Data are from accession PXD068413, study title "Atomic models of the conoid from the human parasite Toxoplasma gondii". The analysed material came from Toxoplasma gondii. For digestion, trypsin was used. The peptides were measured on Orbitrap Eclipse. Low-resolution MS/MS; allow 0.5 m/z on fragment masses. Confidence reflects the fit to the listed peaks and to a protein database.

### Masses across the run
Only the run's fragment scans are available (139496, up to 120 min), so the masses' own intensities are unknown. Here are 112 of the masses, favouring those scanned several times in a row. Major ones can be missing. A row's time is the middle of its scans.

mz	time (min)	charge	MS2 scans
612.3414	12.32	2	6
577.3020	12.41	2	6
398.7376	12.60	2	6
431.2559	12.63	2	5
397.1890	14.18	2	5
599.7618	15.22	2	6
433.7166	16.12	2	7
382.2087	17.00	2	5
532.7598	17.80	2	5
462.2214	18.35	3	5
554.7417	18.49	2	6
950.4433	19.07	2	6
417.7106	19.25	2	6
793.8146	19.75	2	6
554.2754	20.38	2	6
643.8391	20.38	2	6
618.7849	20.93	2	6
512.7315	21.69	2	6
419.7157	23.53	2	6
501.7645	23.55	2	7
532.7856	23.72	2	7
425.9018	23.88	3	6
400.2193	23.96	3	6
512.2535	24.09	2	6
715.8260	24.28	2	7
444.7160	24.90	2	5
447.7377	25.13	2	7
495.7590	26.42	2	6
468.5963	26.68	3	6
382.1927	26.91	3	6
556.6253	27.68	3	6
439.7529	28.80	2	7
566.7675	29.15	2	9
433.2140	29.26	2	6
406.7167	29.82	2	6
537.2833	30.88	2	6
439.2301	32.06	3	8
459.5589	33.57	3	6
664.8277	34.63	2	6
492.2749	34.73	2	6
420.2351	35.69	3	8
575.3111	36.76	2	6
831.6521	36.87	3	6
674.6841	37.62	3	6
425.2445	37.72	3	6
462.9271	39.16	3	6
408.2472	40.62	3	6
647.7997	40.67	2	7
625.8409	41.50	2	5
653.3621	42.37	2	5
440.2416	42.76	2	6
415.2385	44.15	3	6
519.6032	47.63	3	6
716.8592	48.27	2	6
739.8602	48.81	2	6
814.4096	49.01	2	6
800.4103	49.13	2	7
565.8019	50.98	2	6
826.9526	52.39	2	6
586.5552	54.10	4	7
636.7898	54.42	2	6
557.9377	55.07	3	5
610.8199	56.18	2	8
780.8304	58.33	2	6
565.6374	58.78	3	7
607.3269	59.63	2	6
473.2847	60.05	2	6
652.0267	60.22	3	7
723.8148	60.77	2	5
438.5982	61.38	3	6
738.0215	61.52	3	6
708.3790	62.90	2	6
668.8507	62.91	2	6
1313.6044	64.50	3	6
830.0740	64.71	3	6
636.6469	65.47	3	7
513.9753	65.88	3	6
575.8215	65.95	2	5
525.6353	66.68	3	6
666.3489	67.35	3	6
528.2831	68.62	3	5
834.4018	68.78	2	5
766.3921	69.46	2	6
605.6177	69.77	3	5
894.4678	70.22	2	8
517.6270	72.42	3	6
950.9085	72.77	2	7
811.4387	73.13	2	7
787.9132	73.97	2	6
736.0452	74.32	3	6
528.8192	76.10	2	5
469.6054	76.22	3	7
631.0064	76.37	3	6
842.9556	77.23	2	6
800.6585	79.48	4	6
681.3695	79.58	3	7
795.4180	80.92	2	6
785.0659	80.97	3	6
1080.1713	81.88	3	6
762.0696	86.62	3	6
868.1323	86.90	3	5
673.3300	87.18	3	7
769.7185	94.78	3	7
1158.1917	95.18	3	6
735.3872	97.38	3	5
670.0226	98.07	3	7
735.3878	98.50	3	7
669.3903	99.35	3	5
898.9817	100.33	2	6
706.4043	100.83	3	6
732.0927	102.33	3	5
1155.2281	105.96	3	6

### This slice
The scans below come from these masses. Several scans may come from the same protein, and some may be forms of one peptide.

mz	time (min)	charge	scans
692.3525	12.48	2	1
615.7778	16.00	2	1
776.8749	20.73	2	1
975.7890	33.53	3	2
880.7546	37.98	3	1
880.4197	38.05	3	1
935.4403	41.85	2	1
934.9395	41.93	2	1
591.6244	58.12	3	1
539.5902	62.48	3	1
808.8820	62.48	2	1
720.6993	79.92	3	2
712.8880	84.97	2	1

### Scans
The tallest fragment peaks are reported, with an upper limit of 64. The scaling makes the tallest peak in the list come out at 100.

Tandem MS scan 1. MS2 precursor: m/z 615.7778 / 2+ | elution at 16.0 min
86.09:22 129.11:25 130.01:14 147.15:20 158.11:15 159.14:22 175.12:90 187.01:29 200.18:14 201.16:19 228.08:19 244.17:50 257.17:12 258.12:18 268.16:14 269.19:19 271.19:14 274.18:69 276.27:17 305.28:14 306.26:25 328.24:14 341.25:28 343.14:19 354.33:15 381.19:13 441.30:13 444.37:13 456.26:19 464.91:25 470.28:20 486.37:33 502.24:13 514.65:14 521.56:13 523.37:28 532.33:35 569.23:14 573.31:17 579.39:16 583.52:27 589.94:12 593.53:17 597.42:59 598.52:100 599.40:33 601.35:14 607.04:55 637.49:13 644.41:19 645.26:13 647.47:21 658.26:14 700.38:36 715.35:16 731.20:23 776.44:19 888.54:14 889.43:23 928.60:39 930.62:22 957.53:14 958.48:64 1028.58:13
Best match: GEAEEAGEVDPK
Certainty: 90%
From: Thioredoxin, putative (TGME49_216510, S8EQ99)
Marked peaks: y1+ at 147.15, y2+ at 244.17, y6+ at 644.41, y7+ at 715.35, b2+ at 187.01, b3+ at 258.12, y1-H2O+ at 129.11, y3-H2O+ at 341.25, y4-NH3+ at 441.30, a2+ at 159.14, b6-H2O+ or y5-H2O+ at 569.23, precursor-H2O++ at 607.04

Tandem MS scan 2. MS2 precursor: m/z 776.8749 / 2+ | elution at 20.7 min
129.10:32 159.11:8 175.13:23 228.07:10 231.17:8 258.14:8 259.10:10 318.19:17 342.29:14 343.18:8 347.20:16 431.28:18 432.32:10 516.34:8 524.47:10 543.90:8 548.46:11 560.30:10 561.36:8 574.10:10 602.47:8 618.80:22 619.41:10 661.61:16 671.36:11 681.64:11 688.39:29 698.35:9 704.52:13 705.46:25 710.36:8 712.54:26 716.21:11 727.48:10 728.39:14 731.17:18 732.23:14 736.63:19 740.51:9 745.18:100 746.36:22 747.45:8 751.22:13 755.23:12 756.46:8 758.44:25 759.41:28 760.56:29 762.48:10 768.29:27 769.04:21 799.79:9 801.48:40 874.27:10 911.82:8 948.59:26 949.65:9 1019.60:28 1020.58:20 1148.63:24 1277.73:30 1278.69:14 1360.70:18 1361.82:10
Best match: KM(ox)EEAFLQEQQR
Certainty: 99%
From: Thioredoxin, putative (TGME49_216510, S8EQ99)
Marked peaks: y1+ at 175.13, y3+ at 431.28, y4+ at 560.30, y5+ at 688.39, y6+ at 801.48, y7+ at 948.59, y8+ at 1019.60, y9+ at 1148.63, y10+ at 1277.73, y5-NH3+ at 671.36, b2-H2O+ at 258.14, b2-NH3+ at 259.10, b4-H2O+ at 516.34, b11-H2O+ at 1360.70, y7+ isotope at 949.65, y8+ isotope at 1020.58, y10+ isotope at 1278.69, b11-H2O+ isotope at 1361.82

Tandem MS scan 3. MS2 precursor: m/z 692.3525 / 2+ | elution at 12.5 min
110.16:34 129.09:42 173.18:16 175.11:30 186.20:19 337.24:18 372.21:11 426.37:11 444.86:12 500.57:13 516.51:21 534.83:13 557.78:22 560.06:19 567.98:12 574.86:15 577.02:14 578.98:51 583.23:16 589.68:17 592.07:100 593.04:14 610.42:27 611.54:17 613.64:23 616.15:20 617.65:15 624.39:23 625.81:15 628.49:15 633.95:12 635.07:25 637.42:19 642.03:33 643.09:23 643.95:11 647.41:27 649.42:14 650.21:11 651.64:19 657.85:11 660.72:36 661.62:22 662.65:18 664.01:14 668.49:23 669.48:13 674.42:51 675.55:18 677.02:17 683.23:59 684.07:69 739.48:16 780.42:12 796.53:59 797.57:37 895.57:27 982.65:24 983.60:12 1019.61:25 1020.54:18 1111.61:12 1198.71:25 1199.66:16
Best match: GKSESVGAGEAVHR
Certainty: 99%
From: Thioredoxin, putative (TGME49_216510, S8EQ99)
Marked peaks: y1+ at 175.11, y6+ at 668.49, y7+ at 739.48, y8+ at 796.53, y9+ at 895.57, y10+ at 982.65, y11+ at 1111.61, y12+ at 1198.71, y13++ at 664.01, b2+ at 186.20, b7-NH3+ at 628.49, precursor-H2O++ at 683.23, imm(H) at 110.16, y6+ isotope at 669.48, y8+ isotope at 797.57, y10+ isotope at 983.60, y12+ isotope at 1199.66

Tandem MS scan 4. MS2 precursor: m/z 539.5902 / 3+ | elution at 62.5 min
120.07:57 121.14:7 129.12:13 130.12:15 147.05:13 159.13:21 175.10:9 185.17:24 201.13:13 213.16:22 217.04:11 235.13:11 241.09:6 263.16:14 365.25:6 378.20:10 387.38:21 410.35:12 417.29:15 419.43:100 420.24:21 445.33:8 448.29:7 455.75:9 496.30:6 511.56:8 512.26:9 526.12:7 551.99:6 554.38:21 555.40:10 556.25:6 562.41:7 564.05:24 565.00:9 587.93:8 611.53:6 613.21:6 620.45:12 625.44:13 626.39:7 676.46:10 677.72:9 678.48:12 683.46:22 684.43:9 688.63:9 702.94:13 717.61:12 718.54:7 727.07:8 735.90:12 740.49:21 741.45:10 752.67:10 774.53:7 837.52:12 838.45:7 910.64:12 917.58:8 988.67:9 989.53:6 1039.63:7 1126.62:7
Best match: FDDLSENLEHLER
Certainty: 99%
From: Thioredoxin, putative (TGME49_216510, S8EQ99)
Marked peaks: y1+ at 175.10, y3+ at 417.29, y4+ at 554.38, y5+ at 683.46, y7+ at 910.64, y7++ at 455.75, y8+ at 1039.63, y9+ at 1126.62, y9++ at 564.05, y10++ at 620.45, b2+ at 263.16, b3+ at 378.20, y10-H2O++ at 611.53, a2+ at 235.13, imm(F) at 120.07, y4+ isotope at 555.40, y5+ isotope at 684.43

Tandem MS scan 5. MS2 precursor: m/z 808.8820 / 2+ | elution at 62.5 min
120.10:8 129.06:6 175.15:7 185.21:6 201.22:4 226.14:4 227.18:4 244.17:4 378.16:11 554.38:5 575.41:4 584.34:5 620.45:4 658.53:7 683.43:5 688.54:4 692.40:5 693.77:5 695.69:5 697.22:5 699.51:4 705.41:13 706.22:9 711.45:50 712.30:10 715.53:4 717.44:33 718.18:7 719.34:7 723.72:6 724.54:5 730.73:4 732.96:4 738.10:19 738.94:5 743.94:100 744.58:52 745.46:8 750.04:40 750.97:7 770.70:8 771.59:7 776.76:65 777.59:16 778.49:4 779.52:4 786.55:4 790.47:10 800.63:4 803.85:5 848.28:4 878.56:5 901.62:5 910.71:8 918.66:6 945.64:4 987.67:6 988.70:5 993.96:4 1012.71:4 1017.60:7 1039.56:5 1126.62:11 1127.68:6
The same neutral mass as scan 4, in a different charge state and at about the same time. Shared peaks include scan 4's b3+, y1+, y4+, y5+, y8+, y9+ and y10++.
Best match: FDDLSENLEHLER
Certainty: 90%
From: Thioredoxin, putative (TGME49_216510, S8EQ99)
Marked peaks: y1+ at 175.15, y4+ at 554.38, y5+ at 683.43, y8+ at 1039.56, y9+ at 1126.62, y10++ at 620.45, b3+ at 378.16, y9+ isotope at 1127.68

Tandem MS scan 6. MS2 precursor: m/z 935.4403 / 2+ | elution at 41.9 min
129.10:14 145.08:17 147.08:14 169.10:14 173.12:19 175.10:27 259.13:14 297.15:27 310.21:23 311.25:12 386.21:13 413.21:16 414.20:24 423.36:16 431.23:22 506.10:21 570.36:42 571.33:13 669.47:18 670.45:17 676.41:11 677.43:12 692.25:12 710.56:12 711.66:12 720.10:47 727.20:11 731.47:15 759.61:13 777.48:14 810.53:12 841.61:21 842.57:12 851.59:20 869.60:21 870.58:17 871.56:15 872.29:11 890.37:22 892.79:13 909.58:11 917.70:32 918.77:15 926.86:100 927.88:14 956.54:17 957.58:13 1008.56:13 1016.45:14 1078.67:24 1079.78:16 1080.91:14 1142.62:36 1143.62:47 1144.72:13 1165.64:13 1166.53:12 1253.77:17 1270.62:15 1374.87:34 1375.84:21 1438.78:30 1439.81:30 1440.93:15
Best match: TAGNSPAQGEDTAVM(ox)LYK via the M+1 peak
Certainty: 99%
From: Thioredoxin, putative (TGME49_216510, S8EQ99)
Marked peaks: y1+ at 147.08, y2+ at 310.21, y3+ at 423.36, y4+ at 570.36, y5+ at 669.47, y7+ at 841.61, y8+ at 956.54, y10+ at 1142.62, y11+ at 1270.62, y13+ at 1438.78, y13++ at 720.10, b2+ at 173.12, b5+ at 431.23, y1-H2O+ at 129.10, b5-H2O+ at 413.21, b5-NH3+ at 414.20, a2+ at 145.08, precursor-NH3++ at 926.86, y7+ isotope at 842.57, y8+ isotope at 957.58, y13+ isotope at 1439.81

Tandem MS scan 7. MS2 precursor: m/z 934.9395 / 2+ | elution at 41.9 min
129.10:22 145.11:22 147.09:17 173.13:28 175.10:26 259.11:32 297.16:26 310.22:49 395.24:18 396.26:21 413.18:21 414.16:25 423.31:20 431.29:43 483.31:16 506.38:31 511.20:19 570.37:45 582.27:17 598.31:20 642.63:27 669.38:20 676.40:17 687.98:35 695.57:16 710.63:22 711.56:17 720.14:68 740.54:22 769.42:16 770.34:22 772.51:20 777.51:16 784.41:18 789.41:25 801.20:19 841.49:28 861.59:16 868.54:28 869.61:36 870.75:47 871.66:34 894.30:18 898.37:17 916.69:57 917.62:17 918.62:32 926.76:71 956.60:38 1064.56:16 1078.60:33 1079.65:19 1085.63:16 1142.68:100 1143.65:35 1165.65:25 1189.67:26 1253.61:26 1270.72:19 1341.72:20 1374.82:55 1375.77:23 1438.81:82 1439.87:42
Best match: TAGNSPAQGEDTAVM(ox)LYK
Certainty: 99%
From: Thioredoxin, putative (TGME49_216510, S8EQ99)
Marked peaks: y1+ at 147.09, y2+ at 310.22, y3+ at 423.31, y4+ at 570.37, y5+ at 669.38, y6+ at 740.54, y7+ at 841.49, y8+ at 956.60, y9+ at 1085.63, y10+ at 1142.68, y11+ at 1270.72, y12+ at 1341.72, y13+ at 1438.81, y13++ at 720.14, b2+ at 173.13, b5+ at 431.29, b9+ at 784.41, y1-H2O+ at 129.10, y11-NH3+ at 1253.61, b5-H2O+ at 413.18, b5-NH3+ at 414.16, b6-NH3+ at 511.20, b7-NH3+ at 582.27, a2+ at 145.11, y10+ isotope at 1143.65, y13+ isotope at 1439.87

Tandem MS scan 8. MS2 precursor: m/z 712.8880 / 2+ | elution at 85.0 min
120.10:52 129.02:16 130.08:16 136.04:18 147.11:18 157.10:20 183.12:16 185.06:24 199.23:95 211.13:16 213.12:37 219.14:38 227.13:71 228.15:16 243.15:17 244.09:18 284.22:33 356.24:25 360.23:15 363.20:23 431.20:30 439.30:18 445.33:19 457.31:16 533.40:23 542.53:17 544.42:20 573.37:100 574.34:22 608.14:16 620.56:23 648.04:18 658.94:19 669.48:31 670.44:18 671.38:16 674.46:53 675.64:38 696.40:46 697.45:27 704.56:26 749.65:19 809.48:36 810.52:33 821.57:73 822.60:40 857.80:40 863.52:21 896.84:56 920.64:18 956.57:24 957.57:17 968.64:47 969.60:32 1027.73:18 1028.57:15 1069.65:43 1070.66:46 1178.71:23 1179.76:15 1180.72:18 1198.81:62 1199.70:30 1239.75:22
Best match: LLETFFTPLSEK
Certainty: 99%
From: Thioredoxin, putative (TGME49_216510, S8EQ99)
Marked peaks: y1+ at 147.11, y3+ at 363.20, y5+ at 573.37, y6+ at 674.46, y7+ at 821.57, y8+ at 968.64, y9+ at 1069.65, y10+ at 1198.81, b2+ at 227.13, b3+ at 356.24, b4+ at 457.31, b4-H2O+ at 439.30, a2+ at 199.23, imm(F) at 120.10, y5+ isotope at 574.34, y7+ isotope at 822.60, y8+ isotope at 969.60, y10+ isotope at 1199.70

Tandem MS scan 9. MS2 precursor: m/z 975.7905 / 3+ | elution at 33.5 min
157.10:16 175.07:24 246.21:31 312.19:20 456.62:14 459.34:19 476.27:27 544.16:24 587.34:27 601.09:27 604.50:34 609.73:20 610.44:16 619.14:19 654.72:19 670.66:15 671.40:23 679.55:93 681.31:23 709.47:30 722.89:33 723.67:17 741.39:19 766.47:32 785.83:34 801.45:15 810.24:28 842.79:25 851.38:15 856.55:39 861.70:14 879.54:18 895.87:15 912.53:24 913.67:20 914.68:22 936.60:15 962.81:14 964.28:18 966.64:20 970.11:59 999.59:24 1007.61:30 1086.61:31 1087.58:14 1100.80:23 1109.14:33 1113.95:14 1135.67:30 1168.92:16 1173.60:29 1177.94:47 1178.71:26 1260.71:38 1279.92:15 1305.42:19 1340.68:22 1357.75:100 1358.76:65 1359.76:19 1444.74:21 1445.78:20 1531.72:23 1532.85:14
Best match: ESLELHGLGAQTASSSPSSSSGNHQTEAR
Certainty: 99%
From: Thioredoxin, putative (TGME49_216510, S8EQ99)
Marked peaks: y1+ at 175.07, y2+ at 246.21, y4+ at 476.27, y5+ at 604.50, y8+ at 912.53, y9+ at 999.59, y10+ at 1086.61, y11+ at 1173.60, y12+ at 1260.71, y13+ at 1357.75, y13++ at 679.55, y14+ at 1444.74, y14++ at 722.89, y15+ at 1531.72, y16++ at 810.24, y18++ at 895.87, y23++ at 1109.14, y24++ at 1177.94, y24+++ at 785.83, b4+ at 459.34, b6+ at 709.47, b8+ at 879.54, b9+ at 936.60, b11+ at 1135.67, b12++ at 619.14, b13++ at 654.72, b20++ at 964.28, b26+++ at 851.38, b3-H2O+ at 312.19, y5-NH3+ or y11++ at 587.34, y6+ or b15++ at 741.39, b7+ or y15++ at 766.47, b10+ or b21++ at 1007.61, b27++ or y13-NH3+ at 1340.68, precursor-H2O+++ at 970.11, y10+ isotope at 1087.58, y13+ isotope at 1358.76, y14+ isotope at 1445.78, y15+ isotope at 1532.85

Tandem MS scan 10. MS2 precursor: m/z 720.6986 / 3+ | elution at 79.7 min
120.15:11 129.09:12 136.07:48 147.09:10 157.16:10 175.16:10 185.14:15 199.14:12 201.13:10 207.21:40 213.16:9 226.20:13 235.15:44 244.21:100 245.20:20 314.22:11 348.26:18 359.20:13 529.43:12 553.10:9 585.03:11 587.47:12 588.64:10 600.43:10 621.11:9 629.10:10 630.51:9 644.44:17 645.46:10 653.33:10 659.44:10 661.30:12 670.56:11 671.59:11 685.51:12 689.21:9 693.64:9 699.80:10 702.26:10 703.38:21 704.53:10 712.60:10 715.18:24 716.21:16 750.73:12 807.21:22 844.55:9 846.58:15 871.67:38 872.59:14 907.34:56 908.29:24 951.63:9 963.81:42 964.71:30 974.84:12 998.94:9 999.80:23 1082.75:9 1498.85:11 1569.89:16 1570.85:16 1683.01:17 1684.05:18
Compared with scan 1, this peptide measures about 929.53 Da heavier. The peaks in common include scan 1's y1+, y2+ and y6+.
Best match: YALAELLRGEAEEAGEVDPK
Certainty: 99%
From: Thioredoxin, putative (TGME49_216510, S8EQ99)
Marked peaks: y1+ at 147.09, y2+ at 244.21, y3+ at 359.20, y6+ at 644.44, y8+ at 844.55, y15++ at 807.21, y16++ at 871.67, y17++ at 907.34, y18++ at 963.81, b2+ at 235.15, b3+ at 348.26, b6+ at 661.30, y1-H2O+ at 129.09, y2-H2O+ at 226.20, a2+ at 207.21, y11++ or y5+ at 587.47, imm(Y) at 136.07

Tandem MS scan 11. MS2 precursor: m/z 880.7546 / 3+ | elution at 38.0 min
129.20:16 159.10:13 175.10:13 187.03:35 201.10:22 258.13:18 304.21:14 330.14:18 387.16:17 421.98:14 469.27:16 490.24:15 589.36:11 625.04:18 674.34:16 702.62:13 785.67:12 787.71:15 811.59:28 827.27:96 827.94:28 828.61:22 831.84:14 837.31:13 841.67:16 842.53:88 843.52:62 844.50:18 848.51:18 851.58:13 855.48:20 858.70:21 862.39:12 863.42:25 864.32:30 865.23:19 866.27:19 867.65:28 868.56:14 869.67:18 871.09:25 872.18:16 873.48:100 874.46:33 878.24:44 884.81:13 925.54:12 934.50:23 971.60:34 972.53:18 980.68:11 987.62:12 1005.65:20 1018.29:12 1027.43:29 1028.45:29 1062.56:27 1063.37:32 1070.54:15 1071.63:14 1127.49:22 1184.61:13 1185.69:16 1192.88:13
Best match: GEAEEAGEVDPKDKNVEPAALGEER via the M+1 peak
Certainty: 85%
Other contenders: GEAEEAGEVDPKDKN(deam)VEPAALGEER 10%
From: Thioredoxin, putative (TGME49_216510, S8EQ99)
Marked peaks under the best match: y1+ at 175.10, y2+ at 304.21, y4+ at 490.24, y6+ at 674.34, y8+ at 842.53, y8++ at 421.98, y9+ at 971.60, y10+ at 1070.54, y11+ at 1184.61, y15++ at 827.27, y16++ at 884.81, y19++ at 1027.43, y20++ at 1062.56, y21++ at 1127.49, b2+ at 187.03, b3+ at 258.13, b4+ at 387.16, b10+ at 987.62, b15++ at 785.67, a2+ at 159.10, y9+ isotope at 972.53

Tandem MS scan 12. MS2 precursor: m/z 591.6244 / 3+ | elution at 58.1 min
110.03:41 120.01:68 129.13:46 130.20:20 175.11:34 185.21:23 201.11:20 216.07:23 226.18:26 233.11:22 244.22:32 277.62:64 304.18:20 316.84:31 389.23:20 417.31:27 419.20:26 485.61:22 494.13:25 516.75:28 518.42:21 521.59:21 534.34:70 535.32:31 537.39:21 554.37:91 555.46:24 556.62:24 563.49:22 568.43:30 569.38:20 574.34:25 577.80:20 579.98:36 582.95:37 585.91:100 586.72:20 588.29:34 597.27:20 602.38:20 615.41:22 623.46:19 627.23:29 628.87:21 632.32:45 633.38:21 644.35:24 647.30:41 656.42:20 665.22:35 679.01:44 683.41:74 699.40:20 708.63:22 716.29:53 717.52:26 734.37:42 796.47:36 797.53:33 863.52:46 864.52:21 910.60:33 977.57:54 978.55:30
Against scan 5, this peptide measures about 156.10 Da heavier. Recurring here: scan 5's y1+, y4+ and y5+. Shifted by that mass: scan 5's b3+ to 534.34 (b4+ here).
Best match: RFDDLSENLEHLER
Certainty: 99%
From: Thioredoxin, putative (TGME49_216510, S8EQ99)
Marked peaks: y1+ at 175.11, y3+ at 417.31, y4+ at 554.37, y5+ at 683.41, y6+ at 796.47, y7+ at 910.60, b3+ at 419.20, b4+ at 534.34, b5+ at 647.30, b6+ at 734.37, b7+ at 863.52, b8+ at 977.57, b11++ at 679.01, a1+ at 129.13, y2+ or b2+ at 304.18, precursor-H2O+++ at 585.91, imm(H) at 110.03, imm(F) at 120.01, b4+ isotope at 535.32, y4+ isotope at 555.46, b7+ isotope at 864.52, b8+ isotope at 978.55

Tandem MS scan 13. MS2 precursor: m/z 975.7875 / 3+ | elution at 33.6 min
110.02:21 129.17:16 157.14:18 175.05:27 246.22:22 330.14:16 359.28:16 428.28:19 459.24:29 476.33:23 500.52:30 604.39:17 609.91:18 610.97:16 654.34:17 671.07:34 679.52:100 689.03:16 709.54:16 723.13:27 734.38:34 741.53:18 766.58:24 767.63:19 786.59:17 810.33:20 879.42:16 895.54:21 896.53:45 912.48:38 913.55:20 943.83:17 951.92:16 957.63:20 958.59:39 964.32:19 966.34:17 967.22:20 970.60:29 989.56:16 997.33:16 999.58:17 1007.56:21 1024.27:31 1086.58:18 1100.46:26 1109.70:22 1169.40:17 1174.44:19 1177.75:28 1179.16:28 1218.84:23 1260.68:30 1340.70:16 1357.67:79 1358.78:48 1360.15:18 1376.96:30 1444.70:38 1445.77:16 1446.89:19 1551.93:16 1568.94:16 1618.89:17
The same precursor as scan 9 and at about the same time. The peaks in common include scan 9's y10+, y12+, y13+, y13++, y14+, y14++, y16++ and y24++.
Best match: ESLELHGLGAQTASSSPSSSSGNHQTEAR
Certainty: 99%
From: Thioredoxin, putative (TGME49_216510, S8EQ99)
Marked peaks: y1+ at 175.05, y2+ at 246.22, y4+ at 476.33, y5+ at 604.39, y7++ at 428.28, y8+ at 912.48, y9+ at 999.58, y9++ at 500.52, y10+ at 1086.58, y12+ at 1260.68, y13+ at 1357.67, y13++ at 679.52, y14+ at 1444.70, y14++ at 723.13, y16+ at 1618.89, y16++ at 810.33, y21++ at 1024.27, y24++ at 1177.75, b3+ at 330.14, b4+ at 459.24, b6+ at 709.54, b8+ at 879.42, b13++ at 654.34, b16+ at 1568.94, b20++ at 964.32, b27++ at 1340.70, y1-H2O+ at 157.14, b10-H2O+ at 989.56, b14-H2O++ at 689.03, b15++ or y6+ at 741.53, y15++ or b7+ at 766.58, b10+ or b21++ at 1007.56, imm(H) at 110.02, y8+ isotope at 913.55, y13+ isotope at 1358.78, y14+ isotope at 1445.77

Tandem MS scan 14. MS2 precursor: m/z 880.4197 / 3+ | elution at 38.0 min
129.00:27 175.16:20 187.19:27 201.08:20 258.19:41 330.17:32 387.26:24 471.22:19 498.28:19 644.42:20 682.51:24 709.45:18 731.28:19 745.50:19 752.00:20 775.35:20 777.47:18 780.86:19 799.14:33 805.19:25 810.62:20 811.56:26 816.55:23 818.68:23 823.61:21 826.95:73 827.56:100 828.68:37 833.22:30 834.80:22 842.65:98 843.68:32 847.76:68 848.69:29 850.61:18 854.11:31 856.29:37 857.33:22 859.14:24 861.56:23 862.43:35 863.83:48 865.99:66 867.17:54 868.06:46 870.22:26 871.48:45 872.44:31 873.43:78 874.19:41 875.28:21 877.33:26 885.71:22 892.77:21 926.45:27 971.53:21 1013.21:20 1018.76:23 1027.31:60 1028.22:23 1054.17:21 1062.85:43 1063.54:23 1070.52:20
Best match: GEAEEAGEVDPKDKNVEPAALGEER
Certainty: 99%
From: Thioredoxin, putative (TGME49_216510, S8EQ99)
Marked peaks: y1+ at 175.16, y7+ at 745.50, y8+ at 842.65, y9+ at 971.53, y10+ at 1070.52, y15++ at 826.95, y19++ at 1027.31, y20++ at 1062.85, y21+++ at 752.00, b2+ at 187.19, b3+ at 258.19, b4+ at 387.26, b7+ at 644.42, b5-H2O+ at 498.28, y8+ isotope at 843.68

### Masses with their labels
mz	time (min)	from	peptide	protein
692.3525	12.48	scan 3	GKSESVGAGEAVHR	Thioredoxin, putative (S8EQ99)
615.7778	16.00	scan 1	GEAEEAGEVDPK	Thioredoxin, putative (S8EQ99)
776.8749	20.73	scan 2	KM(ox)EEAFLQEQQR	Thioredoxin, putative (S8EQ99)
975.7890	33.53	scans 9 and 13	ESLELHGLGAQTASSSPSSSSGNHQTEAR	Thioredoxin, putative (S8EQ99)
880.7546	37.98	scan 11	GEAEEAGEVDPKDKNVEPAALGEER via the M+1 peak	Thioredoxin, putative (S8EQ99)
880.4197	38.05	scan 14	GEAEEAGEVDPKDKNVEPAALGEER	Thioredoxin, putative (S8EQ99)
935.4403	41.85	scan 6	TAGNSPAQGEDTAVM(ox)LYK via the M+1 peak	Thioredoxin, putative (S8EQ99)
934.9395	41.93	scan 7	TAGNSPAQGEDTAVM(ox)LYK	Thioredoxin, putative (S8EQ99)
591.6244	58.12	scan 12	RFDDLSENLEHLER	Thioredoxin, putative (S8EQ99)
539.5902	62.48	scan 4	FDDLSENLEHLER	Thioredoxin, putative (S8EQ99)
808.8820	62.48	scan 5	FDDLSENLEHLER	Thioredoxin, putative (S8EQ99)
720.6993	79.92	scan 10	YALAELLRGEAEEAGEVDPK	Thioredoxin, putative (S8EQ99)
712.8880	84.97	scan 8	LLETFFTPLSEK	Thioredoxin, putative (S8EQ99)

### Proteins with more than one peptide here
- Scans 1, 2, 3, 4, 5, 6, 7, 8, 9, 10, 11, 12, 13 and 14: 10 peptides of Thioredoxin, putative (TGME49_216510, S8EQ99). These scans cover residues 166-179, 328-345, 352-384, 396-407, 567-578, 583-611 and 646-659 of its 711 residues.